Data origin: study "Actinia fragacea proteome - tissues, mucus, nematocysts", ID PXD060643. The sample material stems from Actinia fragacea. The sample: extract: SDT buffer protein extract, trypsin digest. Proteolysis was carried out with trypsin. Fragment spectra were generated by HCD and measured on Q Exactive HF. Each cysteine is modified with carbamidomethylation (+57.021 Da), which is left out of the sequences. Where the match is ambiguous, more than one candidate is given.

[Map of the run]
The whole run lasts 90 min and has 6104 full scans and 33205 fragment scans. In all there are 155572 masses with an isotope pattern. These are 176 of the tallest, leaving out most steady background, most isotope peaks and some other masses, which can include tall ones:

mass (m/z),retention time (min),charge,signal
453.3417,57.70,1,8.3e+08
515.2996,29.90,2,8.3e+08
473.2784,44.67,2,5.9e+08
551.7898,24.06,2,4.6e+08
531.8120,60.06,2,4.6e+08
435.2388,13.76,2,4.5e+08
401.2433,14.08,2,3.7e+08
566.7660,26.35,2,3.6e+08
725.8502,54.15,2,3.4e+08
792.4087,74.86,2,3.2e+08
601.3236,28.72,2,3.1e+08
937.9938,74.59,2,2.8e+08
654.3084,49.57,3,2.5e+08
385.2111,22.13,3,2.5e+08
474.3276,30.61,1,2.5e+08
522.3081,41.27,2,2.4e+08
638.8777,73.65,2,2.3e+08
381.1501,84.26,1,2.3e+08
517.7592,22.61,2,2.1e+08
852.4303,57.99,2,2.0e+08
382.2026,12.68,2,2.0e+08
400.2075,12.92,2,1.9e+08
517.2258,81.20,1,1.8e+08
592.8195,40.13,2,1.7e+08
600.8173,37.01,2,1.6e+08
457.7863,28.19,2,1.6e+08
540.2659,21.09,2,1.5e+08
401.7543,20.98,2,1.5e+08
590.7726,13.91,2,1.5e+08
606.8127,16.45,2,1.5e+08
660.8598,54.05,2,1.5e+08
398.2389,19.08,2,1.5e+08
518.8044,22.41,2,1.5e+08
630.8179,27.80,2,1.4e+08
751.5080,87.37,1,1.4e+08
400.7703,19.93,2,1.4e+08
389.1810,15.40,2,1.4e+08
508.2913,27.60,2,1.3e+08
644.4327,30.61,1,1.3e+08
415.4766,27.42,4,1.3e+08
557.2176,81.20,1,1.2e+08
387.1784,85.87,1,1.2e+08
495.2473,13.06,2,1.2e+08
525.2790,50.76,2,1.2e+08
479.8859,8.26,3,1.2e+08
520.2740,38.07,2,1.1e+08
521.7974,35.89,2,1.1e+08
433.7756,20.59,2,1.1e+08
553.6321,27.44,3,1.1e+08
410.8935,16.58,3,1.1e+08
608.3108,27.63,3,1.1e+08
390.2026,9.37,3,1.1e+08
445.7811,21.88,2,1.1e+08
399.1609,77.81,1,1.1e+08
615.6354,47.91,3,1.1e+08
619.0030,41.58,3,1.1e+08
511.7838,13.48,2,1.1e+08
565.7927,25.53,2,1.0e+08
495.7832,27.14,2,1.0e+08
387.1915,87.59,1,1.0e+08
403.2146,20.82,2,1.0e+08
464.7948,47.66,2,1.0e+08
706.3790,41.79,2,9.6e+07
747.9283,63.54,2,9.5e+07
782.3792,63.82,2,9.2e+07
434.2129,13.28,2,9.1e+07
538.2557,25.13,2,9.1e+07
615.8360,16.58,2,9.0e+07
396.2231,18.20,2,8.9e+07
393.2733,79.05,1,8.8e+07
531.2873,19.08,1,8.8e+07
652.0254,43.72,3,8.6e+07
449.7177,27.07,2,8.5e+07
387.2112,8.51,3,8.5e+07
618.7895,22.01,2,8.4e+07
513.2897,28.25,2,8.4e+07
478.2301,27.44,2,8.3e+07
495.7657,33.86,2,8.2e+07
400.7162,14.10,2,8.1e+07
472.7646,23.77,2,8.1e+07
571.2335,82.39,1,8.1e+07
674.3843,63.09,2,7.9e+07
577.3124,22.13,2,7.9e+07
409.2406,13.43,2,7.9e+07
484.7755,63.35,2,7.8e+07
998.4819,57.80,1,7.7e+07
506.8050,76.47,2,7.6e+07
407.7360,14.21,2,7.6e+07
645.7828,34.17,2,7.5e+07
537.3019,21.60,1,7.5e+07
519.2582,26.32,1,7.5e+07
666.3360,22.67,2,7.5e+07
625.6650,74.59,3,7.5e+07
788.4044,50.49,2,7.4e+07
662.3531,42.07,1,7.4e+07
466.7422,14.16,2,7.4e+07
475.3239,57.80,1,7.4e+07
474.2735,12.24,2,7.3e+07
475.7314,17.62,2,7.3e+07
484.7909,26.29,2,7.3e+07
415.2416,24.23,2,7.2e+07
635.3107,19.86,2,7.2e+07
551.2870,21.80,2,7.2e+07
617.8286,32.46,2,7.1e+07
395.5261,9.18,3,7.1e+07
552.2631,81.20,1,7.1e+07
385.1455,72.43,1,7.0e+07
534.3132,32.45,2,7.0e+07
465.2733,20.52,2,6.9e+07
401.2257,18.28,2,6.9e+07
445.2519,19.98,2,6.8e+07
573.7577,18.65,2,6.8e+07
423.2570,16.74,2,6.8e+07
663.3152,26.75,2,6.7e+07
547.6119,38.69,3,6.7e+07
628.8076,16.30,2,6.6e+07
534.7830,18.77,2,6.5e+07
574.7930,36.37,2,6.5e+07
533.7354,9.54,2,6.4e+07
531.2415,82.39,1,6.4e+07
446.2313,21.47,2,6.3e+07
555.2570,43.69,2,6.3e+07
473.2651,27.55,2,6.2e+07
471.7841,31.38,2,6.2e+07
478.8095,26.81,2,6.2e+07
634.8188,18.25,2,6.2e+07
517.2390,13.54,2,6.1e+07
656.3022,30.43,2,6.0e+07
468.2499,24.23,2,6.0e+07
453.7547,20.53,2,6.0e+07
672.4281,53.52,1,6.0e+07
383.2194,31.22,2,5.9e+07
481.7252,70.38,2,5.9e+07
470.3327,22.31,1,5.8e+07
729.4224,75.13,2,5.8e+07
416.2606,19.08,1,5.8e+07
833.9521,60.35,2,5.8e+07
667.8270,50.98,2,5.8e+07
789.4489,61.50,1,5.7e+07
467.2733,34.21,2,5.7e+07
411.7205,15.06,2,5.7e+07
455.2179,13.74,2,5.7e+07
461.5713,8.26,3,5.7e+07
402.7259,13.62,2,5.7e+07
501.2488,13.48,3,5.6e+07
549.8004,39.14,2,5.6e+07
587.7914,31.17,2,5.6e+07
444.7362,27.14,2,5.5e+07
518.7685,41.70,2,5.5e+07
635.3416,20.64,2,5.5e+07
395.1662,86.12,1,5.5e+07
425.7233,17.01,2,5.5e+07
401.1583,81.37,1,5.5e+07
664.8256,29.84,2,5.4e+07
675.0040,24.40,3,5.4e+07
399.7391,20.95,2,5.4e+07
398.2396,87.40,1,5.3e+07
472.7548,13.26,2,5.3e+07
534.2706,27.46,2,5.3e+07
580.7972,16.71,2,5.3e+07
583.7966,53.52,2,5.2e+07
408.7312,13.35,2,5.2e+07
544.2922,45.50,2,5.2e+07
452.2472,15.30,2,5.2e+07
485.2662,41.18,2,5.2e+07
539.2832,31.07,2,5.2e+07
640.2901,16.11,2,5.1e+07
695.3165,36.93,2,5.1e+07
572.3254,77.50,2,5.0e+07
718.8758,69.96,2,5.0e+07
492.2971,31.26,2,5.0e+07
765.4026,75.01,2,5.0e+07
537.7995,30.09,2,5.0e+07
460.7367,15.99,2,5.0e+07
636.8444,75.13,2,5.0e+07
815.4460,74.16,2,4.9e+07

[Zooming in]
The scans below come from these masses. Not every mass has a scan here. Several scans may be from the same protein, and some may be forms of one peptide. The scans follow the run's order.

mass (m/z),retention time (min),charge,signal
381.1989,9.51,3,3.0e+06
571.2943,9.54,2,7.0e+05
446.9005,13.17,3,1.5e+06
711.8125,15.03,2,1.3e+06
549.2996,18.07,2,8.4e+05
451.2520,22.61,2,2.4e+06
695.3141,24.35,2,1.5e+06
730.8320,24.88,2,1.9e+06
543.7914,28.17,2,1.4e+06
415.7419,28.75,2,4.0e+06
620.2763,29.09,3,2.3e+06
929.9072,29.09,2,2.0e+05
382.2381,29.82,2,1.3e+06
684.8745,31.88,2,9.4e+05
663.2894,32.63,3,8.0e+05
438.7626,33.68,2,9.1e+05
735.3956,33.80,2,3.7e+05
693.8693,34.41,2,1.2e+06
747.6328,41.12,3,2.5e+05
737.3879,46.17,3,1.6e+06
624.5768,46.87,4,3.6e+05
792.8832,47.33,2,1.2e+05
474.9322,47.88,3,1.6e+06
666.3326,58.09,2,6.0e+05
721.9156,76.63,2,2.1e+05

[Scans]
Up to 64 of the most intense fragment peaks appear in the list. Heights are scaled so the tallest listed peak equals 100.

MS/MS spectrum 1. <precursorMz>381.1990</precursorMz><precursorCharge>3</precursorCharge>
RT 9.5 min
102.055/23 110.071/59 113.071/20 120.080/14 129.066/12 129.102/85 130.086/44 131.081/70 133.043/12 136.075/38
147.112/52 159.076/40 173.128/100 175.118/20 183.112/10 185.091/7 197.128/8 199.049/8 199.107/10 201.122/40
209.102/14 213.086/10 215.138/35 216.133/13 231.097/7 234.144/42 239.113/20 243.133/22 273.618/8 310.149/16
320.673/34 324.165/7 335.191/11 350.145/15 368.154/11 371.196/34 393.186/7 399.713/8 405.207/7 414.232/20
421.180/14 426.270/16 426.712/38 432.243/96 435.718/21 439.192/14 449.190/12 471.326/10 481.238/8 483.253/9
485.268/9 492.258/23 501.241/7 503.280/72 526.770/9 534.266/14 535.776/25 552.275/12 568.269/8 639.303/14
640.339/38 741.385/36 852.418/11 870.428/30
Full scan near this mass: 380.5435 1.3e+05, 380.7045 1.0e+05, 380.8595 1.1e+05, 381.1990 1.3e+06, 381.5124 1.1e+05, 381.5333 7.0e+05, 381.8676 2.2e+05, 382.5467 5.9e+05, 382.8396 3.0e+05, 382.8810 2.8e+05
Interpreted peaks: 147.112 (y(1) +K) | 234.144 (y(2) +S) | 335.191 (y(3) +T) | 432.243 (y(4) +P) | 503.280 (y(5) +A) | 640.339 (y(6) +H) | 320.673 (y(6)++) | 741.385 (y(7) +T) | 371.196 (y(7)++) | 870.428 (y(8) +E) | 435.718 (y(8)++) | 492.258 (y(9)++ +L) | 535.776 (y(10)++ +S) | 159.076 (b(2) +AS) | 639.303 (b(6)) | 129.102 (y(1)-H2O) | 130.086 (y(1)-NH3) | 216.133 (y(2)-H2O) | 414.232 (y(4)-H2O) | 485.268 (y(5)-H2O) | 852.418 (y(8)-H2O) | 426.712 (y(8)-H2O++) | 483.253 (y(9)-H2O++) | 526.770 (y(10)-H2O++) | 131.081 (a(2)) | 173.128 (int. SL-CO) | 183.112 (int. SL-H2O) | 199.107 (int. PT) | 201.122 (int. SL) | 209.102 (int. HA) | 213.086 (int. ET-H2O) | 215.138 (int. LE-CO) | 231.097 (int. ET) | 239.113 (int. TH) | 243.133 (int. LE) | 310.149 (int. THA) | 350.145 (int. ETH-H2O) | 368.154 (int. ETH) | 439.192 (int. ETHA) | 481.238 (int. LETH) | 102.055 (imm. E) | 110.071 (imm. H)
Possible identities:
#1 ASLETHAPTSK | 99%

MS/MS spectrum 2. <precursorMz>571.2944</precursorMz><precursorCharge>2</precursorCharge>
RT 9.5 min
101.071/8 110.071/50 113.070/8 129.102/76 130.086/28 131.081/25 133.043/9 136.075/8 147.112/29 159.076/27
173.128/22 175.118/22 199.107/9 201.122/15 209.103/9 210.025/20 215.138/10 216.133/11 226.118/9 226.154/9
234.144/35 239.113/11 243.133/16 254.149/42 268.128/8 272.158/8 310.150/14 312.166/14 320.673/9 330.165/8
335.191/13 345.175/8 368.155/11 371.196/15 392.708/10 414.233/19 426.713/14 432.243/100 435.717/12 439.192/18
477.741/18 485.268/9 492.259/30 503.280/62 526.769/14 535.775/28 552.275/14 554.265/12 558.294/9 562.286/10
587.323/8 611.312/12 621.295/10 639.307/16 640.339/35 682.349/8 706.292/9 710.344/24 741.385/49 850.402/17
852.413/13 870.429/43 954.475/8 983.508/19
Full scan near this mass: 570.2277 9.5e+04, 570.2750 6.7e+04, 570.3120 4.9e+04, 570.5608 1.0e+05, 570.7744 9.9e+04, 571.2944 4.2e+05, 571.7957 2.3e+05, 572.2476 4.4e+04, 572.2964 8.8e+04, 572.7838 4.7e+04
Same neutral mass as scan 1, at another charge and at about the same time. Shared peaks include that scan's y(6), y(6)++, y(7), y(7)++, y(8), y(8)++, y(9)++ and y(10)++.
Interpreted peaks: 147.112 (y(1) +K) | 234.144 (y(2) +S) | 335.191 (y(3) +T) | 432.243 (y(4) +P) | 503.280 (y(5) +A) | 640.339 (y(6) +H) | 320.673 (y(6)++) | 741.385 (y(7) +T) | 371.196 (y(7)++) | 870.429 (y(8) +E) | 435.717 (y(8)++) | 983.508 (y(9) +L) | 492.259 (y(9)++) | 535.775 (y(10)++ +S) | 159.076 (b(2) +AS) | 272.158 (b(3) +L) | 639.307 (b(6) +ETH) | 710.344 (b(7) +A) | 129.102 (y(1)-H2O) | 130.086 (y(1)-NH3) | 216.133 (y(2)-H2O) | 414.233 (y(4)-H2O) | 485.268 (y(5)-H2O) | 852.413 (y(8)-H2O) | 426.713 (y(8)-H2O++) | 526.769 (y(10)-H2O++) | 254.149 (b(3)-H2O) | 621.295 (b(6)-H2O) | 131.081 (a(2)) | 611.312 (a(6)) | 682.349 (a(7)) | 562.286 (p-H2O++) | 173.128 (int. SL-CO) | 199.107 (int. PT) | 201.122 (int. SL) | 209.103 (int. HA) | 215.138 (int. LE-CO) | 239.113 (int. TH) | 243.133 (int. LE) | 310.150 (int. THA) | 330.165 (int. SLE) | 368.155 (int. ETH) | 439.192 (int. ETHA) | 110.071 (imm. H)
Possible identities:
#1 ASLETHAPTSK | 99%

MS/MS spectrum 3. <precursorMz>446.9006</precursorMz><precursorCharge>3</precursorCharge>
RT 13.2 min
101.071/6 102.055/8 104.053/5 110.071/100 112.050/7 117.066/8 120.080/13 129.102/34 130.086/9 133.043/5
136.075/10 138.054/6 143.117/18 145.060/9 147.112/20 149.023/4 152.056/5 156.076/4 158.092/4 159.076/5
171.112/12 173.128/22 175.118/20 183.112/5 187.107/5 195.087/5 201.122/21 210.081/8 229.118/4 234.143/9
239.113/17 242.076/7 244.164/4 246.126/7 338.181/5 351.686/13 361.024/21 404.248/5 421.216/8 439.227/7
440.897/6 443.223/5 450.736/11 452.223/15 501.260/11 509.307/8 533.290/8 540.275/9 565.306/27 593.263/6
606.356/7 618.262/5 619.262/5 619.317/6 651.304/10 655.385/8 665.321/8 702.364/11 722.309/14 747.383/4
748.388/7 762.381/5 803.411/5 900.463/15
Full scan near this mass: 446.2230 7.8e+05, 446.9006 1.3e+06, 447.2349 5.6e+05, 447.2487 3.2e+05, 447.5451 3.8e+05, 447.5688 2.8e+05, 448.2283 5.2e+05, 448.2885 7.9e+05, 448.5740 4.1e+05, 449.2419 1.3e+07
Interpreted peaks: 175.118 (y(1) +R) | 452.223 (y(3) +NY) | 565.306 (y(4) +I) | 702.364 (y(5) +H) | 351.686 (y(5)++) | 803.411 (y(6) +T) | 900.463 (y(7) +P) | 450.736 (y(7)++) | 239.113 (b(2) +HT) | 338.181 (b(3) +V) | 439.227 (b(4) +T) | 501.260 (b(9)++) | 158.092 (y(1)-NH3) | 421.216 (b(4)-H2O) | 619.317 (b(6)-H2O) | 440.897 (p-H2O+++) | 173.128 (int. TV-CO) | 183.112 (int. TV-H2O) | 201.122 (int. TV) | 110.071 (imm. H) | 136.075 (imm. Y)
Possible identities:
#1 HTVTPTHINYR | 99%

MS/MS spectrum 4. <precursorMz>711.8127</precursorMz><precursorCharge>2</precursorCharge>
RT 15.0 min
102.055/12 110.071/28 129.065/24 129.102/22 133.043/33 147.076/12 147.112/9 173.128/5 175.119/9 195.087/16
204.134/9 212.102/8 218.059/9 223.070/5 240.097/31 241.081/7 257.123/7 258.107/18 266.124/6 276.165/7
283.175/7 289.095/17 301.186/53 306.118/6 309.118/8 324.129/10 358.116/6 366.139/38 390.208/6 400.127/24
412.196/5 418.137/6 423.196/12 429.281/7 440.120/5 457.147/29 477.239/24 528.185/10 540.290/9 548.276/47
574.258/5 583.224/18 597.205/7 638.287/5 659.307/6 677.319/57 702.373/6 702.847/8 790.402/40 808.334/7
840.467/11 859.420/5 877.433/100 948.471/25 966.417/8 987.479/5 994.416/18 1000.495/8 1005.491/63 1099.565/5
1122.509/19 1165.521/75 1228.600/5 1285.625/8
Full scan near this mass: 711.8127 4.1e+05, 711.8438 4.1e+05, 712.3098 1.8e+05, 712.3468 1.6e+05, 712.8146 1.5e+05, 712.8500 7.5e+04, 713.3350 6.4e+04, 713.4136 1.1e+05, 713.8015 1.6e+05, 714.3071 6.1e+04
Interpreted peaks: 175.119 (y(1) +R) | 276.165 (y(2) +T) | 390.208 (y(3) +N) | 477.239 (y(4) +S) | 548.276 (y(5) +A) | 677.319 (y(6) +E) | 790.402 (y(7) +L) | 877.433 (y(8) +S) | 948.471 (y(9) +A) | 1005.491 (y(10) +G) | 1165.521 (y(11) +C) | 258.107 (b(2) +EQ) | 418.137 (b(3) +C) | 659.307 (y(6)-H2O) | 859.420 (y(8)-H2O) | 987.479 (y(10)-H2O) | 574.258 (y(11)-H2O++) | 638.287 (y(12)-H2O++) | 240.097 (b(2)-H2O) | 241.081 (b(2)-NH3) | 400.127 (b(3)-H2O) | 457.147 (b(4)-H2O) | 528.185 (b(5)-H2O) | 102.055 (a(1)) | 129.065 (int. GA) | 218.059 (int. CG) | 289.095 (int. QC) | 133.043 (imm. C(cam))
Possible identities:
#1 EQCGASLEASNTR | 99%

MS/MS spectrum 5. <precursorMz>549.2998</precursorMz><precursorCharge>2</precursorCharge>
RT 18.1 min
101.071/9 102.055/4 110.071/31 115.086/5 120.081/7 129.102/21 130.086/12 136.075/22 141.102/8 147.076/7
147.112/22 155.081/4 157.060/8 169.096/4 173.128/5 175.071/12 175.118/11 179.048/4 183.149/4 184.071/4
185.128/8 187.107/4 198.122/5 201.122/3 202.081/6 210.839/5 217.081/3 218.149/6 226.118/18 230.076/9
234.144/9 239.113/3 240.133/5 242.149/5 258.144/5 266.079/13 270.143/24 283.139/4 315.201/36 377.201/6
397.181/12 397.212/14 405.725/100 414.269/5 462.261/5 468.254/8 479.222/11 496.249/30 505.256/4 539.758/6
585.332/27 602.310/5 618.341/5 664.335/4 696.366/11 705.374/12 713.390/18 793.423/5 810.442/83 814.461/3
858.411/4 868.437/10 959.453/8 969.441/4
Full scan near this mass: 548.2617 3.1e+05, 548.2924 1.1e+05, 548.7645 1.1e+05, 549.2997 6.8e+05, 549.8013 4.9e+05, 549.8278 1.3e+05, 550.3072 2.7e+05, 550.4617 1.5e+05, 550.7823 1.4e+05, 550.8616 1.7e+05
Interpreted peaks: 147.112 (y(1) +K) | 218.149 (y(2) +A) | 315.201 (y(3) +P) | 414.269 (y(4) +V) | 585.332 (y(6) +GN) | 713.390 (y(7) +Q) | 810.442 (y(8) +P) | 405.725 (y(8)++) | 175.071 (b(2) +SS) | 129.102 (y(1)-H2O) | 130.086 (y(1)-NH3) | 201.122 (y(2)-NH3) | 696.366 (y(7)-NH3) | 793.423 (y(8)-NH3) | 397.212 (y(8)-NH3++) | 157.060 (b(2)-H2O) | 270.143 (b(3)-H2O) | 147.076 (a(2)) | 141.102 (int. PA-CO) | 169.096 (int. PA) | 198.122 (int. PQ-CO) | 226.118 (int. PQ) | 283.139 (int. PQG) | 397.181 (int. PQGN) | 496.249 (int. PQGNV) | 101.071 (imm. Q)
Possible identities:
#1 SSLPQGNVPAK | 99%

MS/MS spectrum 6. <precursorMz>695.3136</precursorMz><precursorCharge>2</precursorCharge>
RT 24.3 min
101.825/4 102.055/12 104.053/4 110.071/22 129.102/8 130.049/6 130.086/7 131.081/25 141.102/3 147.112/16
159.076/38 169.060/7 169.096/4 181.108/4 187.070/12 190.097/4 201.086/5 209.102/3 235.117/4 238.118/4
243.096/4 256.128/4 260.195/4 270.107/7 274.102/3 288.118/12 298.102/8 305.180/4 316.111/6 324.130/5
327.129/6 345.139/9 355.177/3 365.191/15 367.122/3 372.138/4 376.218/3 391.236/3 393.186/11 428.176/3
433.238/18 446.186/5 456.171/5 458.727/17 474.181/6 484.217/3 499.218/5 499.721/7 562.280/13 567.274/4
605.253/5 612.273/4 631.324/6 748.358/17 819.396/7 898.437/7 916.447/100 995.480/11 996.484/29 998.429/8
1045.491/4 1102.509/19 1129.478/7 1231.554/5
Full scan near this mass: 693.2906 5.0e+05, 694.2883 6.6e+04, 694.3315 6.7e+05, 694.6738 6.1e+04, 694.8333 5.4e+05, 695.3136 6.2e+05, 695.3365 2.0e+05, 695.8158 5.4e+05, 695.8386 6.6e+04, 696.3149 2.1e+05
Interpreted peaks: 147.112 (y(1) +K) | 305.180 (y(3) +GT) | 376.218 (y(4) +A) | 433.238 (y(5) +G) | 562.280 (y(6) +E) | 748.358 (y(7) +W) | 819.396 (y(8) +A) | 916.447 (y(9) +P) | 458.727 (y(9)++) | 1045.491 (y(10) +E) | 1102.509 (y(11) +G) | 1231.554 (y(12) +E) | 159.076 (b(2) +SA) | 288.118 (b(3) +E) | 345.139 (b(4) +G) | 474.181 (b(5) +E) | 129.102 (y(1)-H2O) | 130.086 (y(1)-NH3) | 898.437 (y(9)-H2O) | 270.107 (b(3)-H2O) | 327.129 (b(4)-H2O) | 456.171 (b(5)-H2O) | 131.081 (a(2)) | 446.186 (a(5)) | 141.102 (int. PA-CO) | 169.060 (int. EG-H2O) | 169.096 (int. PA) | 187.070 (int. EG) | 201.086 (int. AE) | 298.102 (int. EGE-H2O) | 316.111 (int. EGE) | 355.177 (int. PAW) | 484.217 (int. EPAW) | 612.273 (int. PAWEGA) | 102.055 (imm. E)
Possible identities:
#1 SAEGEPAWEGAGTK | 99%

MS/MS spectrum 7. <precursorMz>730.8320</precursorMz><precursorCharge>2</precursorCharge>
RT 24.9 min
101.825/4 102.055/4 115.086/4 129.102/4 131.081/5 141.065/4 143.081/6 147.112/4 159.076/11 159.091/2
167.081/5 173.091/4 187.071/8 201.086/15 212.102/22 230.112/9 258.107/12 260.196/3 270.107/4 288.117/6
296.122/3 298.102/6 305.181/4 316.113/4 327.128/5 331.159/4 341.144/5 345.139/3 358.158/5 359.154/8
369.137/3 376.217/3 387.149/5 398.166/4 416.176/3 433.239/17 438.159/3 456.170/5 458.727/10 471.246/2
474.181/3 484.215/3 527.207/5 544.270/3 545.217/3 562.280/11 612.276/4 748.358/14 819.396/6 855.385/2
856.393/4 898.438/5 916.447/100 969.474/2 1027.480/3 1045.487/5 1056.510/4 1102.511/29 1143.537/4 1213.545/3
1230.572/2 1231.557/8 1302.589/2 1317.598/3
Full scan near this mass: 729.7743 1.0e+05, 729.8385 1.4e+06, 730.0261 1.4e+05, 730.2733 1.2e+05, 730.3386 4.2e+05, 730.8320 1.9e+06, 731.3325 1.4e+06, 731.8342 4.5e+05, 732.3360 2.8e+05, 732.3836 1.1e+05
Relative to scan 6, this peptide measures about 71.04 Da heavier. Shared peaks include scan 6's y(6), y(7), y(8), y(9), y(9)++, y(10), y(11) and y(12). Moved by the same mass: scan 6's b(2) to 230.112 (b(3) here), b(3) to 359.154 (b(4) here), b(4) to 416.176 (b(5) here), b(5) to 545.217 (b(6) here).
Interpreted peaks: 147.112 (y(1) +K) | 305.181 (y(3) +GT) | 376.217 (y(4) +A) | 433.239 (y(5) +G) | 562.280 (y(6) +E) | 748.358 (y(7) +W) | 819.396 (y(8) +A) | 916.447 (y(9) +P) | 458.727 (y(9)++) | 1045.487 (y(10) +E) | 1102.511 (y(11) +G) | 1231.557 (y(12) +E) | 1302.589 (y(13) +A) | 159.076 (b(2) +AS) | 230.112 (b(3) +A) | 359.154 (b(4) +E) | 416.176 (b(5) +G) | 545.217 (b(6) +E) | 129.102 (y(1)-H2O) | 544.270 (y(6)-H2O) | 898.438 (y(9)-H2O) | 1027.480 (y(10)-H2O) | 1213.545 (y(12)-H2O) | 141.065 (b(2)-H2O) | 212.102 (b(3)-H2O) | 341.144 (b(4)-H2O) | 398.166 (b(5)-H2O) | 527.207 (b(6)-H2O) | 131.081 (a(2)) | 331.159 (a(4)) | 173.091 (int. AE-CO) | 187.071 (int. EG) | 201.086 (int. AE) | 258.107 (int. AEG) | 270.107 (int. SAE-H2O) | 288.117 (int. SAE) | 298.102 (int. EGE-H2O) | 316.113 (int. EGE) | 345.139 (int. SAEG) | 387.149 (int. AEGE) | 484.215 (int. EPAW) | 612.276 (int. PAWEGA) | 102.055 (imm. E) | 159.091 (imm. W)
Possible identities:
#1 ASAEGEPAWEGAGTK | 99%

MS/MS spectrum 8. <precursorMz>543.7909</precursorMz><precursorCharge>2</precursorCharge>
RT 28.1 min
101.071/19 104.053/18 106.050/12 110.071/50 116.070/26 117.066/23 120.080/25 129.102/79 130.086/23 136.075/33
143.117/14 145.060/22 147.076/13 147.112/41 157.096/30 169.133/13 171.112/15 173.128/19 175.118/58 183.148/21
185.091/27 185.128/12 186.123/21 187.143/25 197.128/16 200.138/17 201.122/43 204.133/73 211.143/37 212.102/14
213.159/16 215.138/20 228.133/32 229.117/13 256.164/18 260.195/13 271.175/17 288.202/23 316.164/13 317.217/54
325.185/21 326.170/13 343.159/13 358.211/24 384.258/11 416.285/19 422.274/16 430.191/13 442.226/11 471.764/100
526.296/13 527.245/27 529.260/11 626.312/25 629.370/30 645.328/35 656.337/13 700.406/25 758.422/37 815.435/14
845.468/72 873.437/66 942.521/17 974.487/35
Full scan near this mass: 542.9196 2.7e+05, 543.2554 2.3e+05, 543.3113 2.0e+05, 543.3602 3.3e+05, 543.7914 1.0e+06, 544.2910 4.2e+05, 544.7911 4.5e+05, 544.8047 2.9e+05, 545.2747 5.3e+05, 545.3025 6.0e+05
Interpreted peaks: 147.112 (y(1) +K) | 204.133 (y(2) +G) | 317.217 (y(3) +I) | 416.285 (y(4) +V) | 845.468 (y(8)) | 942.521 (y(9) +P) | 471.764 (y(9)++) | 145.060 (b(2) +GS) | 129.102 (y(1)-H2O) | 130.086 (y(1)-NH3) | 186.123 (y(2)-H2O) | 117.066 (a(2)) | 343.159 (int. DNL) | 430.191 (int. SDNL) | 442.226 (int. DNLV) | 527.245 (int. PSDNL) | 626.312 (int. PSDNLV)
Possible identities:
#1 GSPSDNLVIGK | 99%

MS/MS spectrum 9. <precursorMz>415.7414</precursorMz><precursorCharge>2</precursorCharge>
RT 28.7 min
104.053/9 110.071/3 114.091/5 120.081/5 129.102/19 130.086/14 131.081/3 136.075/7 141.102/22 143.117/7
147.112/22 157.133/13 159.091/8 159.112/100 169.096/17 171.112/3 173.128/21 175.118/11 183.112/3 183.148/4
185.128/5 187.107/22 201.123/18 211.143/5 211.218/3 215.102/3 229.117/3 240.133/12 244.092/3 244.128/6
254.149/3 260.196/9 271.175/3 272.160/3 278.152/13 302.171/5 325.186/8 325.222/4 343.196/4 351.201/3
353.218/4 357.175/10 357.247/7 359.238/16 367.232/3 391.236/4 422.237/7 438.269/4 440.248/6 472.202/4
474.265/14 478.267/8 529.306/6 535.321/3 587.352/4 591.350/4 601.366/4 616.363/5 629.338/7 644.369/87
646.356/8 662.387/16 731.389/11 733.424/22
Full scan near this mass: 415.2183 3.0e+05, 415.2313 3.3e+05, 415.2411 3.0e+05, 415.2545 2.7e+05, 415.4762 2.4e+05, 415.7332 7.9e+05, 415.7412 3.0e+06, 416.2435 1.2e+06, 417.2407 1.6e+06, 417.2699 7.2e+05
Interpreted peaks: 147.112 (y(1) +K) | 278.152 (y(2) +M) | 391.236 (y(3) +I) | 478.267 (y(4) +S) | 591.350 (y(5) +I) | 662.387 (y(6) +A) | 733.424 (y(7) +A) | 169.096 (b(2) +PA) | 240.133 (b(3) +A) | 353.218 (b(4) +I) | 440.248 (b(5) +S) | 129.102 (y(1)-H2O) | 130.086 (y(1)-NH3) | 422.237 (b(5)-H2O) | 535.321 (b(6)-H2O) | 141.102 (a(2)) | 325.222 (a(4)) | 254.149 (int. AIS-H2O) | 272.160 (int. AIS) | 343.196 (int. AAIS) | 104.053 (imm. M)
Possible identities:
#1 PAAISIMK | 99%

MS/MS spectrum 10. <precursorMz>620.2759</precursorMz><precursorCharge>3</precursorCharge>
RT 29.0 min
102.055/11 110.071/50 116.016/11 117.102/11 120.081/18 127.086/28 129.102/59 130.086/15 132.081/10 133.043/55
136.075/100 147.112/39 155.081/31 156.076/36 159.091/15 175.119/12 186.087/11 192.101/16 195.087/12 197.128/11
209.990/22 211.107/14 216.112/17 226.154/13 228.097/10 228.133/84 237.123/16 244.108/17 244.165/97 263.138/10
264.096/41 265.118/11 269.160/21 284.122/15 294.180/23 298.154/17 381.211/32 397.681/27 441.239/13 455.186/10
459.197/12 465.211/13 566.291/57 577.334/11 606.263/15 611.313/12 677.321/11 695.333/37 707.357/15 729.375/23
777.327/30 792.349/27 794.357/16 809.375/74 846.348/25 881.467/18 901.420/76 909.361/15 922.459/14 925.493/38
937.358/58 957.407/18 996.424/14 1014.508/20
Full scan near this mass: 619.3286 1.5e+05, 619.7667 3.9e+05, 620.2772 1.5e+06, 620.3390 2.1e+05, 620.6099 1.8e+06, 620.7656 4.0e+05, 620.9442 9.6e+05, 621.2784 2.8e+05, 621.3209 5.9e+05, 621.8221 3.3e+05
Interpreted peaks: 147.112 (y(1) +K) | 294.180 (y(2) +F) | 381.211 (y(3) +S) | 566.291 (y(5) +GQ) | 695.333 (y(6) +E) | 809.375 (y(7) +N) | 922.459 (y(8) +I) | 265.118 (b(2) +YT) | 459.197 (b(4) +GH) | 606.263 (b(5) +F) | 777.327 (b(8) +GGG) | 937.358 (b(9) +C) | 129.102 (y(1)-H2O) | 130.086 (y(1)-NH3) | 677.321 (y(6)-H2O) | 792.349 (y(7)-NH3) | 237.123 (a(2)) | 909.361 (a(9)) | 102.055 (imm. E) | 110.071 (imm. H) | 120.081 (imm. F) | 133.043 (imm. C(cam)) | 136.075 (imm. Y)
Possible identities:
#1 YTGHFGGGCINEGQSFK | 99%

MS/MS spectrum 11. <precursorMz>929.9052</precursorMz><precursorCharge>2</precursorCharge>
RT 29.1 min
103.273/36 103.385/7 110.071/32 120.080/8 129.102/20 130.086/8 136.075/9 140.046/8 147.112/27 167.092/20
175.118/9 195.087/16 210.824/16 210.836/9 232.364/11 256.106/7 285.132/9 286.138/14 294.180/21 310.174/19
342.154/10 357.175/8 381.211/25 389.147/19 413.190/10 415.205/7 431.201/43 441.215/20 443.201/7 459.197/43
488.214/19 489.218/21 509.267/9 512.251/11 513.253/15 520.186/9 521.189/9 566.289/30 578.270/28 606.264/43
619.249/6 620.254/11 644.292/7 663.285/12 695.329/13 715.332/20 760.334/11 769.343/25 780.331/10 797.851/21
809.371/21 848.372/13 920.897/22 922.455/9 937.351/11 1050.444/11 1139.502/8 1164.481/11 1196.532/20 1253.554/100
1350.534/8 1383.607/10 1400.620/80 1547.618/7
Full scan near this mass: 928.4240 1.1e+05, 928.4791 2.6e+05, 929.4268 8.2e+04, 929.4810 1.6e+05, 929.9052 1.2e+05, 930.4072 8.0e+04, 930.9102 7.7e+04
Same neutral mass as scan 10, in a different charge state and at about the same time. The peaks in common include that scan's b(9), y(1), y(2), y(3), y(5), y(6), y(7) and y(8).
Interpreted peaks: 147.112 (y(1) +K) | 294.180 (y(2) +F) | 381.211 (y(3) +S) | 509.267 (y(4) +Q) | 566.289 (y(5) +G) | 695.329 (y(6) +E) | 809.371 (y(7) +N) | 922.455 (y(8) +I) | 1139.502 (y(10) +GC) | 1196.532 (y(11) +G) | 1253.554 (y(12) +G) | 1400.620 (y(13) +F) | 769.343 (y(14)++ +H) | 797.851 (y(15)++ +G) | 848.372 (y(16)++ +T) | 459.197 (b(4)) | 606.264 (b(5) +F) | 663.285 (b(6) +G) | 937.351 (b(9) +GGC) | 1050.444 (b(10) +I) | 1164.481 (b(11) +N) | 1350.534 (b(13) +EG) | 129.102 (y(1)-H2O) | 130.086 (y(1)-NH3) | 1383.607 (y(13)-NH3) | 760.334 (y(14)-H2O++) | 1547.618 (b(15)-H2O) | 431.201 (a(4)) | 578.270 (a(5)) | 920.897 (p-H2O++) | 167.092 (int. GH-CO) | 195.087 (int. GH) | 285.132 (int. HF) | 342.154 (int. GHF) | 357.175 (int. INE) | 443.201 (int. TGHF) | 110.071 (imm. H) | 120.080 (imm. F) | 136.075 (imm. Y)
Possible identities:
#1 YTGHFGGGCINEGQSFK | 99%

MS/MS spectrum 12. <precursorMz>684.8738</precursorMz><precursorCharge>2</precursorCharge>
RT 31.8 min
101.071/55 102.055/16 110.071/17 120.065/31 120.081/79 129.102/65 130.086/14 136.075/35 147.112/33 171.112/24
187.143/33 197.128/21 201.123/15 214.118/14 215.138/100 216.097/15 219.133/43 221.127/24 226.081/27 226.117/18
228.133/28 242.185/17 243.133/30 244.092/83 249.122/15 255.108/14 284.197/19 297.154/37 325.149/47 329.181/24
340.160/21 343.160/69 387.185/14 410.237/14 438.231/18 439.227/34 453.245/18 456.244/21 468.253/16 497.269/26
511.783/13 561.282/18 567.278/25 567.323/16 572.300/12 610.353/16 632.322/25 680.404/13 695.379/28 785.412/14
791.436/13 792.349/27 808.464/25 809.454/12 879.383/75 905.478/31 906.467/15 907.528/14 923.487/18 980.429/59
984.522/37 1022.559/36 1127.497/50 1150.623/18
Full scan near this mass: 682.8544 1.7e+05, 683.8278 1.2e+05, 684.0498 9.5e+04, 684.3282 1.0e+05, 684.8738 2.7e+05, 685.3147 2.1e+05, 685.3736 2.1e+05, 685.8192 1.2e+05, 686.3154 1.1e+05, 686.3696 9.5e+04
Interpreted peaks: 120.065 (y(1) +T) | 219.133 (y(2) +V) | 785.412 (y(7)) | 244.092 (b(2) +EN) | 343.160 (b(3) +V) | 456.244 (b(4) +L) | 809.454 (b(7) +KPQ) | 923.487 (b(8) +N) | 1022.559 (b(9) +V) | 511.783 (b(9)++) | 1150.623 (b(10) +Q) | 201.123 (y(2)-H2O) | 329.181 (y(3)-H2O) | 226.081 (b(2)-H2O) | 325.149 (b(3)-H2O) | 438.231 (b(4)-H2O) | 791.436 (b(7)-H2O) | 905.478 (b(8)-H2O) | 906.467 (b(8)-NH3) | 453.245 (b(8)-H2O++) | 102.055 (a(1)) | 216.097 (a(2)) | 340.160 (int. PQN) | 439.227 (int. PQNV) | 468.253 (int. KPQN) | 101.071 (imm. Q)
Possible identities:
#1 ENVLKPQNVQVT | 99%

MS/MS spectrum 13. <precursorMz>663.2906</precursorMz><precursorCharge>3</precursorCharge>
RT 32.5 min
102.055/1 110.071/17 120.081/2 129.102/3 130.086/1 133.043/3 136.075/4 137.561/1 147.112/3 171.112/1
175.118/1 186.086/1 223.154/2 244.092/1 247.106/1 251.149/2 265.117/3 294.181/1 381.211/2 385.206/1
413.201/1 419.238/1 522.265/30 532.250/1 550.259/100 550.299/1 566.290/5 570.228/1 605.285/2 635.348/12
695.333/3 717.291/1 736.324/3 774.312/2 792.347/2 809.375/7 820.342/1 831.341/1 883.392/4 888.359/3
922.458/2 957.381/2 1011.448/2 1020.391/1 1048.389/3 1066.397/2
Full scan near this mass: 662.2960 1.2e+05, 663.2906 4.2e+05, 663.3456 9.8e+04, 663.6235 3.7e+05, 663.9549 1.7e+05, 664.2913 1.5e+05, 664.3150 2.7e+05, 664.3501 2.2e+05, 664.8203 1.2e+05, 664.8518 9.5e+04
Relative to scan 10, the neutral mass is about 129.04 Da heavier. Recurring here: that scan's y(1), y(2), y(3), y(5), y(6), y(7) and y(8). Shifted by that mass: scan 10's b(9) to 1066.397 (b(10) here).
Interpreted peaks: 147.112 (y(1) +K) | 294.181 (y(2) +F) | 381.211 (y(3) +S) | 566.290 (y(5) +GQ) | 695.333 (y(6) +E) | 809.375 (y(7) +N) | 922.458 (y(8) +I) | 1066.397 (b(10)) | 129.102 (y(1)-H2O) | 130.086 (y(1)-NH3) | 792.347 (y(7)-NH3) | 570.228 (b(5)-H2O) | 717.291 (b(6)-H2O) | 774.312 (b(7)-H2O) | 831.341 (b(8)-H2O) | 888.359 (b(9)-H2O) | 1048.389 (b(10)-H2O) | 102.055 (a(1)) | 265.117 (a(2)) | 110.071 (imm. H) | 120.081 (imm. F) | 133.043 (imm. C(cam)) | 136.075 (imm. Y)
Possible identities:
#1 EYTGHFGGGCINEGQSFK | 90%

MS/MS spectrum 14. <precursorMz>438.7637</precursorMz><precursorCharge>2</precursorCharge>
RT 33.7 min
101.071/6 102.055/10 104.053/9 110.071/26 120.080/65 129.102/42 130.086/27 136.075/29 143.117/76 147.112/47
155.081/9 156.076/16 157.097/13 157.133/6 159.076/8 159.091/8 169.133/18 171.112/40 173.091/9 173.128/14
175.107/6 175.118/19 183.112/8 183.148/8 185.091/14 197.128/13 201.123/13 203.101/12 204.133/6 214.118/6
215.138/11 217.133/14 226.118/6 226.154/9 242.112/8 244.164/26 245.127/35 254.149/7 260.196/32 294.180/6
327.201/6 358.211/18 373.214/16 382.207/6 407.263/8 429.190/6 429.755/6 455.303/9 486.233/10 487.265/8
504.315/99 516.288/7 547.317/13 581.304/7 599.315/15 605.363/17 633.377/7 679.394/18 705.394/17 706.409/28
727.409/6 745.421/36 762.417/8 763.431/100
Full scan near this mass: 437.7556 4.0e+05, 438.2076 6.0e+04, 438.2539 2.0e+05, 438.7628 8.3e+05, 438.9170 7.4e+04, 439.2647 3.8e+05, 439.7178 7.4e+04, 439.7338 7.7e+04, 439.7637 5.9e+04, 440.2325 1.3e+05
Interpreted peaks: 147.112 (y(1) +K) | 260.196 (y(2) +I) | 407.263 (y(3) +F) | 504.315 (y(4) +P) | 605.363 (y(5) +T) | 706.409 (y(6) +T) | 763.431 (y(7) +G) | 171.112 (b(2) +LG) | 129.102 (y(1)-H2O) | 130.086 (y(1)-NH3) | 294.180 (y(5)-H2O++) | 745.421 (y(7)-H2O) | 254.149 (b(3)-H2O) | 599.315 (b(6)-H2O) | 143.117 (a(2)) | 244.164 (a(3)) | 429.755 (p-H2O++) | 159.076 (int. GT) | 175.107 (int. TT-CO) | 185.091 (int. TT-H2O) | 203.101 (int. TT) | 217.133 (int. PF-CO) | 245.127 (int. PF) | 358.211 (int. PFI) | 120.080 (imm. F)
Possible identities:
#1 LGTTPFIK | 99%

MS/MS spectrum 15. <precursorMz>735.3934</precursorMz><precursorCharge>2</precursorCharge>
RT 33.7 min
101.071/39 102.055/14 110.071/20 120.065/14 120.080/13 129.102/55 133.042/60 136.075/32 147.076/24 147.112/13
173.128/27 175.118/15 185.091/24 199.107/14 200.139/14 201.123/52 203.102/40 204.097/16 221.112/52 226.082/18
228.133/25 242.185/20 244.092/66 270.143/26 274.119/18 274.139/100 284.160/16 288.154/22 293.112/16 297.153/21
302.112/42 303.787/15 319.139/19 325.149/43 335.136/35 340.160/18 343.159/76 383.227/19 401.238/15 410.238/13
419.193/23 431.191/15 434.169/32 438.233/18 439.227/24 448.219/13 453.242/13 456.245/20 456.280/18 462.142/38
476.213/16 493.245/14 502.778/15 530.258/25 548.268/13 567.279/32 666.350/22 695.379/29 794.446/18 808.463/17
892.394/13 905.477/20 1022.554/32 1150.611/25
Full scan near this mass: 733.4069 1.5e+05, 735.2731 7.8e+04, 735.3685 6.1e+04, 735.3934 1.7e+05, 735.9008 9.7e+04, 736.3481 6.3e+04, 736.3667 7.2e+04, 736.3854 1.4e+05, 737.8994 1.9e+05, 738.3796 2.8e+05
Relative to scan 12, this peptide measures about 101.04 Da heavier. Shared peaks include scan 12's b(2), b(3), b(4), b(9), b(10) and y(1).
Interpreted peaks: 120.065 (y(1) +T) | 221.112 (y(2) +T) | 244.092 (b(2) +EN) | 343.159 (b(3) +V) | 456.245 (b(4) +L) | 1022.554 (b(9)) | 1150.611 (b(10) +Q) | 203.102 (y(2)-H2O) | 226.082 (b(2)-H2O) | 325.149 (b(3)-H2O) | 438.233 (b(4)-H2O) | 905.477 (b(8)-H2O) | 453.242 (b(8)-H2O++) | 502.778 (b(9)-H2O++) | 102.055 (a(1)) | 340.160 (int. PQN) | 439.227 (int. PQNV) | 666.350 (int. PQNVQV) | 101.071 (imm. Q)
Possible identities:
#1 ENVLKPQNVQVTT | 90%

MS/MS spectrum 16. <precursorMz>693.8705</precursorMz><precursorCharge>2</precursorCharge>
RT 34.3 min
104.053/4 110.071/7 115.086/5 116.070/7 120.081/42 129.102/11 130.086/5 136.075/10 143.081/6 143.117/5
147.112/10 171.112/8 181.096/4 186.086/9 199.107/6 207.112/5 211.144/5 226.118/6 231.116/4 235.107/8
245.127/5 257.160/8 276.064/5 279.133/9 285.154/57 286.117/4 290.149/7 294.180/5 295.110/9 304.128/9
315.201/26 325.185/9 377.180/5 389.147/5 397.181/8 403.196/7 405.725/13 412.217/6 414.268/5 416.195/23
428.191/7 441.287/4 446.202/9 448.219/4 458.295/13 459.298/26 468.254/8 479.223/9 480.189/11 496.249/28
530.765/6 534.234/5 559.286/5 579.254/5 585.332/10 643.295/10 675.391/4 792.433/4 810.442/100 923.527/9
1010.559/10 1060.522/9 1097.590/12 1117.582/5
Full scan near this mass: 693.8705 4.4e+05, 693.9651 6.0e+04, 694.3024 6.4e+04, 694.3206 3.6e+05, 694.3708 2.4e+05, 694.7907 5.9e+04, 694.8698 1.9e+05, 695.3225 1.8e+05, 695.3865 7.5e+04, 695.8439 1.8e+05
Against scan 5, the neutral mass is about 289.14 Da heavier. Recurring here: that scan's y(1), y(3), y(4), y(6), y(8) and y(8)++.
Interpreted peaks: 147.112 (y(1) +K) | 315.201 (y(3) +PA) | 414.268 (y(4) +V) | 585.332 (y(6) +GN) | 810.442 (y(8) +PQ) | 405.725 (y(8)++) | 923.527 (y(9) +L) | 1010.559 (y(10) +S) | 1097.590 (y(11) +S) | 143.081 (b(2) +AA) | 290.149 (b(3) +F) | 377.180 (b(4) +S) | 129.102 (y(1)-H2O) | 130.086 (y(1)-NH3) | 446.202 (b(5)-H2O) | 559.286 (b(6)-H2O) | 115.086 (a(2)) | 397.181 (int. PQGN) | 496.249 (int. PQGNV) | 120.081 (imm. F)
Possible identities:
#1 AAFSSLPQGNVPAK | 99%

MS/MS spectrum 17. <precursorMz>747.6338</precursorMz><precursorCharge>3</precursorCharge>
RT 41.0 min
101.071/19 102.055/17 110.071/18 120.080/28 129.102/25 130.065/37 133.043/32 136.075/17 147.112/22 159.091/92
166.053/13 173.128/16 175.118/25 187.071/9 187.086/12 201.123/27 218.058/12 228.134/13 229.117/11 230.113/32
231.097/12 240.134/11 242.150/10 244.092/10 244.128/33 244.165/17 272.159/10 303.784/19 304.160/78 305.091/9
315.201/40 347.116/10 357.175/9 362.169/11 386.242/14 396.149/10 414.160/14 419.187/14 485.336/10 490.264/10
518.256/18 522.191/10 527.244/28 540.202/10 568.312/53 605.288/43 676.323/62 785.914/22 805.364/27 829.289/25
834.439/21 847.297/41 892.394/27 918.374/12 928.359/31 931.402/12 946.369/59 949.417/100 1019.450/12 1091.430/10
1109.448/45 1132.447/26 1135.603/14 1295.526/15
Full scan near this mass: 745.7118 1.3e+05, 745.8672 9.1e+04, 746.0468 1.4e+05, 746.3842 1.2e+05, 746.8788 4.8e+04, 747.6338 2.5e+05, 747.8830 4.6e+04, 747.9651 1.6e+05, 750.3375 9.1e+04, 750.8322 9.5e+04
Interpreted peaks: 175.118 (y(1) +R) | 304.160 (y(2) +E) | 419.187 (y(3) +D) | 518.256 (y(4) +V) | 605.288 (y(5) +S) | 676.323 (y(6) +A) | 805.364 (y(7) +E) | 892.394 (y(8) +S) | 949.417 (y(9) +G) | 1109.448 (y(10) +C) | 1295.526 (y(11) +W) | 231.097 (b(2) +ET) | 540.202 (b(5) +DGH) | 847.297 (b(7) +CF) | 946.369 (b(8) +V) | 1132.447 (b(9) +W) | 931.402 (y(9)-H2O) | 1091.430 (y(10)-H2O) | 522.191 (b(5)-H2O) | 829.289 (b(7)-H2O) | 928.359 (b(8)-H2O) | 102.055 (a(1)) | 918.374 (a(8)) | 218.058 (int. CG) | 305.091 (int. CGS) | 347.116 (int. WC) | 110.071 (imm. H) | 120.080 (imm. F) | 133.043 (imm. C(cam)) | 159.091 (imm. W)
Possible identities:
#1 ETDGHCFVWCGSEASVDER | 99%

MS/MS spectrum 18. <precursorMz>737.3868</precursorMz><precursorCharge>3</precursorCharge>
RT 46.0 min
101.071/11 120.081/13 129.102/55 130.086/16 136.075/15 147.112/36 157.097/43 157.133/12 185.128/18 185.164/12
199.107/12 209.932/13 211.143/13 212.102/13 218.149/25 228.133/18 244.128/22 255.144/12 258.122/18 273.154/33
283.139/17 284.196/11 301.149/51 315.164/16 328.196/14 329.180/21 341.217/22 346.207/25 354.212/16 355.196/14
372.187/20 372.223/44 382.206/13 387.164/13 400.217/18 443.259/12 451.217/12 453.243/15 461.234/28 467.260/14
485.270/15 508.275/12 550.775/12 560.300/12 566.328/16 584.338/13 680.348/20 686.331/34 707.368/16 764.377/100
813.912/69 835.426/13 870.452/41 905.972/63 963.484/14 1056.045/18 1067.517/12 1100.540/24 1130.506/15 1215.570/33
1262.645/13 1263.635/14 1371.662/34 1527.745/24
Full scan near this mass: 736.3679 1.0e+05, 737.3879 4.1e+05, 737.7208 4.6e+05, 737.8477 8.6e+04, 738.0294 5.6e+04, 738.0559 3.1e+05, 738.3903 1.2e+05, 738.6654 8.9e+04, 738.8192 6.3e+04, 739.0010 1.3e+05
Interpreted peaks: 147.112 (y(1) +K) | 218.149 (y(2) +A) | 346.207 (y(3) +Q) | 461.234 (y(4) +D) | 560.300 (y(5) +V) | 707.368 (y(6) +F) | 835.426 (y(7) +Q) | 963.484 (y(8) +Q) | 1100.540 (y(9) +H) | 550.775 (y(9)++) | 1215.570 (y(10) +D) | 1371.662 (y(12) +GV) | 686.331 (y(12)++) | 1527.745 (y(14) +GV) | 764.377 (y(14)++) | 813.912 (y(15)++ +V) | 870.452 (y(16)++ +L) | 905.972 (y(17)++ +A) | 1056.045 (y(21)++) | 157.097 (b(2) +VG) | 244.128 (b(3) +S) | 301.149 (b(4) +G) | 400.217 (b(5) +V) | 584.338 (b(7) +AL) | 130.086 (y(1)-NH3) | 328.196 (y(3)-H2O) | 329.180 (y(3)-NH3) | 283.139 (b(4)-H2O) | 382.206 (b(5)-H2O) | 453.243 (b(6)-H2O) | 566.328 (b(7)-H2O) | 129.102 (a(2)) | 273.154 (a(4)) | 372.223 (a(5)) | 157.133 (int. AL-CO) | 185.128 (int. AL) | 228.133 (int. GVA) | 284.196 (int. VAL) | 315.164 (int. SGVA) | 341.217 (int. GVAL) | 101.071 (imm. Q) | 120.081 (imm. F)
Possible identities:
#1 VGSGVALVGVGVDHQQFVDQAK | 99%

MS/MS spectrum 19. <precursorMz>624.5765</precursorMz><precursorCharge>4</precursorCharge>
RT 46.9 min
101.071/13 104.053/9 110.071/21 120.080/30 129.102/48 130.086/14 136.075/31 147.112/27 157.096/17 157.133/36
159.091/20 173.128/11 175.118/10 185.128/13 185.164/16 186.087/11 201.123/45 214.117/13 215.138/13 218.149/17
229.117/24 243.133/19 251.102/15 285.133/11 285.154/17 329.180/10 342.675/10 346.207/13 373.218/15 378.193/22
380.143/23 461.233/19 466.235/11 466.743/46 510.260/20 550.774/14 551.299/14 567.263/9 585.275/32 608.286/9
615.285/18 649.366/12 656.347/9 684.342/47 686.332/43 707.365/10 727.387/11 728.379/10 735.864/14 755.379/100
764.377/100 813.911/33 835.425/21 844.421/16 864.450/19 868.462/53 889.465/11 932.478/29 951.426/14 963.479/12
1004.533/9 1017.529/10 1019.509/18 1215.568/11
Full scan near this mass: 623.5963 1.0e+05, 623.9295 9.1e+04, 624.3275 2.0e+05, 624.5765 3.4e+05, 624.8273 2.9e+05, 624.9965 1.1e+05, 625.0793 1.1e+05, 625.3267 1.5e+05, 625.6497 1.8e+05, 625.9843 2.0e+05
Interpreted peaks: 147.112 (y(1) +K) | 218.149 (y(2) +A) | 346.207 (y(3) +Q) | 461.233 (y(4) +D) | 707.365 (y(6) +FV) | 835.425 (y(7) +Q) | 963.479 (y(8) +Q) | 550.774 (y(9)++ +H) | 1215.568 (y(10) +D) | 608.286 (y(10)++) | 686.332 (y(12)++ +GV) | 735.864 (y(13)++ +V) | 764.377 (y(14)++ +G) | 813.911 (y(15)++ +V) | 656.347 (y(19)+++) | 285.133 (b(2) +HF) | 585.275 (b(6)) | 684.342 (b(7) +V) | 342.675 (b(7)++) | 755.379 (b(8) +A) | 378.193 (b(8)++) | 868.462 (b(9) +L) | 1017.529 (b(20)++) | 129.102 (y(1)-H2O) | 130.086 (y(1)-NH3) | 201.123 (y(2)-NH3) | 329.180 (y(3)-NH3) | 567.263 (b(6)-H2O) | 727.387 (a(8)) | 157.096 (int. VG) | 157.133 (int. AL-CO) | 185.128 (int. AL) | 214.117 (int. GVG) | 101.071 (imm. Q) | 110.071 (imm. H) | 120.080 (imm. F)
Possible identities:
#1 HFVGSGVALVGVGVDHQQFVDQAK via the M+1 peak | 99%

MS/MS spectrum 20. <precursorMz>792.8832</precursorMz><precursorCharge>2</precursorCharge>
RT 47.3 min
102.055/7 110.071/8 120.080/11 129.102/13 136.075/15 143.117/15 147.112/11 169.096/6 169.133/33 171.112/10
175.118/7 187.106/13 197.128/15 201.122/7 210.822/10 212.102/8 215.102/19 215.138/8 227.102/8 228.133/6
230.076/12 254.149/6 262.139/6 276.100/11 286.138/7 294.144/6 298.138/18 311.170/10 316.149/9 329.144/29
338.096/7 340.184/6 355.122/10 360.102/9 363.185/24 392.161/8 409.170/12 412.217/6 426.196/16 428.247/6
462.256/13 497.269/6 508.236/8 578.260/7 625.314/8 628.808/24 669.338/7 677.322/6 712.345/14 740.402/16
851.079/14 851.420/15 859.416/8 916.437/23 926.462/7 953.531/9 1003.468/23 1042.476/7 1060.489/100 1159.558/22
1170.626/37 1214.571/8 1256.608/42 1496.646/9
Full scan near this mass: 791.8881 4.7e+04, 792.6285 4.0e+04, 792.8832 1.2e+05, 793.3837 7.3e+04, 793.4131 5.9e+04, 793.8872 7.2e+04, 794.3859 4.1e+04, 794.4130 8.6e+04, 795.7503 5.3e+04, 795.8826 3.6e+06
Interpreted peaks: 147.112 (y(1) +K) | 262.139 (y(2) +D) | 363.185 (y(3) +T) | 462.256 (y(4) +V) | 625.314 (y(5) +Y) | 712.345 (y(6) +S) | 859.416 (y(7) +F) | 916.437 (y(8) +G) | 1003.468 (y(9) +S) | 1060.489 (y(10) +G) | 1159.558 (y(11) +V) | 1256.608 (y(12) +P) | 628.808 (y(12)++) | 215.102 (b(2) +VD) | 329.144 (b(3) +N) | 426.196 (b(4) +P) | 129.102 (y(1)-H2O) | 1042.476 (y(10)-H2O) | 677.322 (y(13)-NH3++) | 409.170 (b(4)-NH3) | 508.236 (b(5)-NH3) | 187.106 (a(2)) | 169.133 (int. PV-CO) | 197.128 (int. PV) | 201.122 (int. VT) | 212.102 (int. NP) | 230.076 (int. DN) | 254.149 (int. PVG) | 298.138 (int. VTD-H2O) | 311.170 (int. NPV) | 316.149 (int. VTD) | 120.080 (imm. F) | 136.075 (imm. Y)
Possible identities:
#1 VDNPVGSGFSYVTDK | 99%

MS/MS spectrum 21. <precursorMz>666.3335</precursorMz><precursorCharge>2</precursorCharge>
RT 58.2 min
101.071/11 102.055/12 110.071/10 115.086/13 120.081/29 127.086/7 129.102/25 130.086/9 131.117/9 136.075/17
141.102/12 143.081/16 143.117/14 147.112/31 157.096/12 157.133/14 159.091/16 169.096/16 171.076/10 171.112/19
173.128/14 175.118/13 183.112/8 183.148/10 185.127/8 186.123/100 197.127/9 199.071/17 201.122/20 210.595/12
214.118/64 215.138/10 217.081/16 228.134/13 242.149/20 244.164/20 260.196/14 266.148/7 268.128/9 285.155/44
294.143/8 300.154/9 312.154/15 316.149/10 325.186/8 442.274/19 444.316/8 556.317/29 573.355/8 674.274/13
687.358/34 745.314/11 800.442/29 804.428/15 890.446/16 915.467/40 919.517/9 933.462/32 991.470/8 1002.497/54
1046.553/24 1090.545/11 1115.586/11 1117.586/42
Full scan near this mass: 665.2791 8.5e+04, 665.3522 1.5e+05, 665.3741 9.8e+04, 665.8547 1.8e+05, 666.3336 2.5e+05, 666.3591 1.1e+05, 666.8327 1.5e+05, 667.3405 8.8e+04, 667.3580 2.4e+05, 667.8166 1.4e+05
Interpreted peaks: 175.118 (y(1) +R) | 442.274 (y(4) +GPI) | 556.317 (y(5) +N) | 687.358 (y(6) +M) | 800.442 (y(7) +L) | 915.467 (y(8) +D) | 1002.497 (y(9) +S) | 1115.586 (y(10) +L) | 217.081 (b(2) +ES) | 199.071 (b(2)-H2O) | 312.154 (b(3)-H2O) | 102.055 (a(1)) | 316.149 (int. LSD)
Possible identities:
#1 ESLSDLMNGPIR | 99%

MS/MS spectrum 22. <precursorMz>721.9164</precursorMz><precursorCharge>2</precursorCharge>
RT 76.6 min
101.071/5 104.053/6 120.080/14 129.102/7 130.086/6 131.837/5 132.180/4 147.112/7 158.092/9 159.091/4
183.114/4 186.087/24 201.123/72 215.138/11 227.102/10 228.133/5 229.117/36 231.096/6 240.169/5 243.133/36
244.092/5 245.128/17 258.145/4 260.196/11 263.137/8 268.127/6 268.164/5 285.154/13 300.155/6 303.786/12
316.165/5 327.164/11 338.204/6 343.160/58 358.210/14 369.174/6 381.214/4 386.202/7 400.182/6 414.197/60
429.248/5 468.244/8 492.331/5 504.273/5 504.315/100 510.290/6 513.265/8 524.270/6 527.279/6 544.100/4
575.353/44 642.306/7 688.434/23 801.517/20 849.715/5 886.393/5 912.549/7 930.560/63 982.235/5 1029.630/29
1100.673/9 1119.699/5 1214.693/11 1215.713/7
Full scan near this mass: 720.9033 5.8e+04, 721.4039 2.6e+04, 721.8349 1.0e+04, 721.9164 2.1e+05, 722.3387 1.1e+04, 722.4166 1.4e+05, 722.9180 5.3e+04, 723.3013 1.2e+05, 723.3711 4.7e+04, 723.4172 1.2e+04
Interpreted peaks: 147.112 (y(1) +K) | 260.196 (y(2) +L) | 504.315 (y(4) +PF) | 575.353 (y(5) +A) | 688.434 (y(6) +L) | 801.517 (y(7) +I) | 930.560 (y(8) +E) | 1029.630 (y(9) +V) | 1100.673 (y(10) +A) | 229.117 (b(2) +DI) | 343.160 (b(3) +N) | 414.197 (b(4) +A) | 513.265 (b(5) +V) | 642.306 (b(6) +E) | 129.102 (y(1)-H2O) | 130.086 (y(1)-NH3) | 912.549 (y(8)-H2O) | 201.123 (a(2)) | 386.202 (a(4)) | 158.092 (int. NA-CO) | 186.087 (int. NA) | 215.138 (int. EI-CO) | 228.133 (int. IN) | 243.133 (int. EI) | 245.128 (int. PF) | 285.154 (int. NAV) | 300.155 (int. AVE) | 316.165 (int. APF) | 358.210 (int. PFL) | 429.248 (int. LAPF) | 120.080 (imm. F)
Possible identities:
#1 DINAVEILAPFLK | 99%

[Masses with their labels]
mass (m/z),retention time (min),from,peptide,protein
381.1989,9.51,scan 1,ASLETHAPTSK,"Cytochrome b-c1 complex subunit 2, mitochondrial-like (A0A6P8I9F6)"
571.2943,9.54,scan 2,ASLETHAPTSK,"Cytochrome b-c1 complex subunit 2, mitochondrial-like (A0A6P8I9F6)"
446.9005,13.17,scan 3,HTVTPTHINYR,S-methyl-5'-thioadenosine phosphorylase (A0A6P8I522)
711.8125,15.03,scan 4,EQCGASLEASNTR,"Cytochrome b-c1 complex subunit 2, mitochondrial-like (A0A6P8I9F6)"
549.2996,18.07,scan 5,SSLPQGNVPAK,"Cytochrome b-c1 complex subunit 2, mitochondrial-like (A0A6P8I9F6)"
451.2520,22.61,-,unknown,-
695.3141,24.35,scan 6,SAEGEPAWEGAGTK,Gelsolin-like protein 1 isoform X1 (A0A6P8IE70)
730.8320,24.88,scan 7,ASAEGEPAWEGAGTK,Gelsolin-like protein 1 isoform X1 (A0A6P8IE70)
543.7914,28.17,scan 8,GSPSDNLVIGK,S-methyl-5'-thioadenosine phosphorylase (A0A6P8I522)
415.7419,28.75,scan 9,PAAISIMK,protein-ribulosamine 3-kinase (A0A6P8H884)
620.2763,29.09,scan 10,YTGHFGGGCINEGQSFK,protein-ribulosamine 3-kinase (A0A6P8H884)
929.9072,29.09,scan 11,YTGHFGGGCINEGQSFK,protein-ribulosamine 3-kinase (A0A6P8H884)
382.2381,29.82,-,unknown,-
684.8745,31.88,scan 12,ENVLKPQNVQVT,"Cytochrome b-c1 complex subunit 2, mitochondrial-like (A0A6P8I9F6)"
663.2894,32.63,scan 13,EYTGHFGGGCINEGQSFK,protein-ribulosamine 3-kinase (A0A6P8H884)
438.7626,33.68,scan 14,LGTTPFIK,"Cytochrome b-c1 complex subunit 2, mitochondrial-like (A0A6P8I9F6)"
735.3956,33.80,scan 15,ENVLKPQNVQVTT,"Cytochrome b-c1 complex subunit 2, mitochondrial-like (A0A6P8I9F6)"
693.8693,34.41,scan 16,AAFSSLPQGNVPAK,"Cytochrome b-c1 complex subunit 2, mitochondrial-like (A0A6P8I9F6)"
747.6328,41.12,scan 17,ETDGHCFVWCGSEASVDER,Gelsolin-like protein 1 isoform X1 (A0A6P8IE70)
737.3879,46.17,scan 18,VGSGVALVGVGVDHQQFVDQAK,"Cytochrome b-c1 complex subunit 2, mitochondrial-like (A0A6P8I9F6)"
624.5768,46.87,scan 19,HFVGSGVALVGVGVDHQQFVDQAK via the M+1 peak,"Cytochrome b-c1 complex subunit 2, mitochondrial-like (A0A6P8I9F6)"
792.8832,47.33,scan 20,VDNPVGSGFSYVTDK,Retinoid-inducible serine carboxypeptidase (A0A6P8I3Y2)
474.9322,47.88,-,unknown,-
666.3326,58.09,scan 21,ESLSDLMNGPIR,Retinoid-inducible serine carboxypeptidase (A0A6P8I3Y2)
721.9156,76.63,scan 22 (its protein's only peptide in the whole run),DINAVEILAPFLK,Uncharacterized protein LOC116308282 isoform X1 (A0A6P8J9W9) (rests on one peptide)

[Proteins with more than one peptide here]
- Scans 1, 2, 4, 5, 12, 14, 15, 16, 18 and 19: 9 peptides of Cytochrome b-c1 complex subunit 2, mitochondrial-like (LOC116297235, A0A6P8I9F6, Actinia tenebrosa). These scans cover residues 44-56, 64-74, 118-130, 226-263 and 308-315 of its 704 residues.
- Scans 3 and 8: 2 peptides of S-methyl-5'-thioadenosine phosphorylase (LOC116299159, A0A6P8I522, Actinia tenebrosa). These scans cover residues 35-45 and 61-71 of its 279 residues.
- Scans 6, 7 and 17: 3 peptides of Gelsolin-like protein 1 isoform X1 (LOC116300252, A0A6P8IE70, Actinia tenebrosa). These scans cover residues 31-45 and 314-332 of its 369 residues.
- Scans 9, 10, 11 and 13: 3 peptides of protein-ribulosamine 3-kinase (LOC116288769, A0A6P8H884, Actinia tenebrosa). These scans cover residues 24-41 and 296-303 of its 308 residues.
- Scans 20 and 21: 2 peptides of Retinoid-inducible serine carboxypeptidase (LOC116295736, A0A6P8I3Y2, Actinia tenebrosa). These scans cover residues 110-124 and 302-313 of its 448 residues.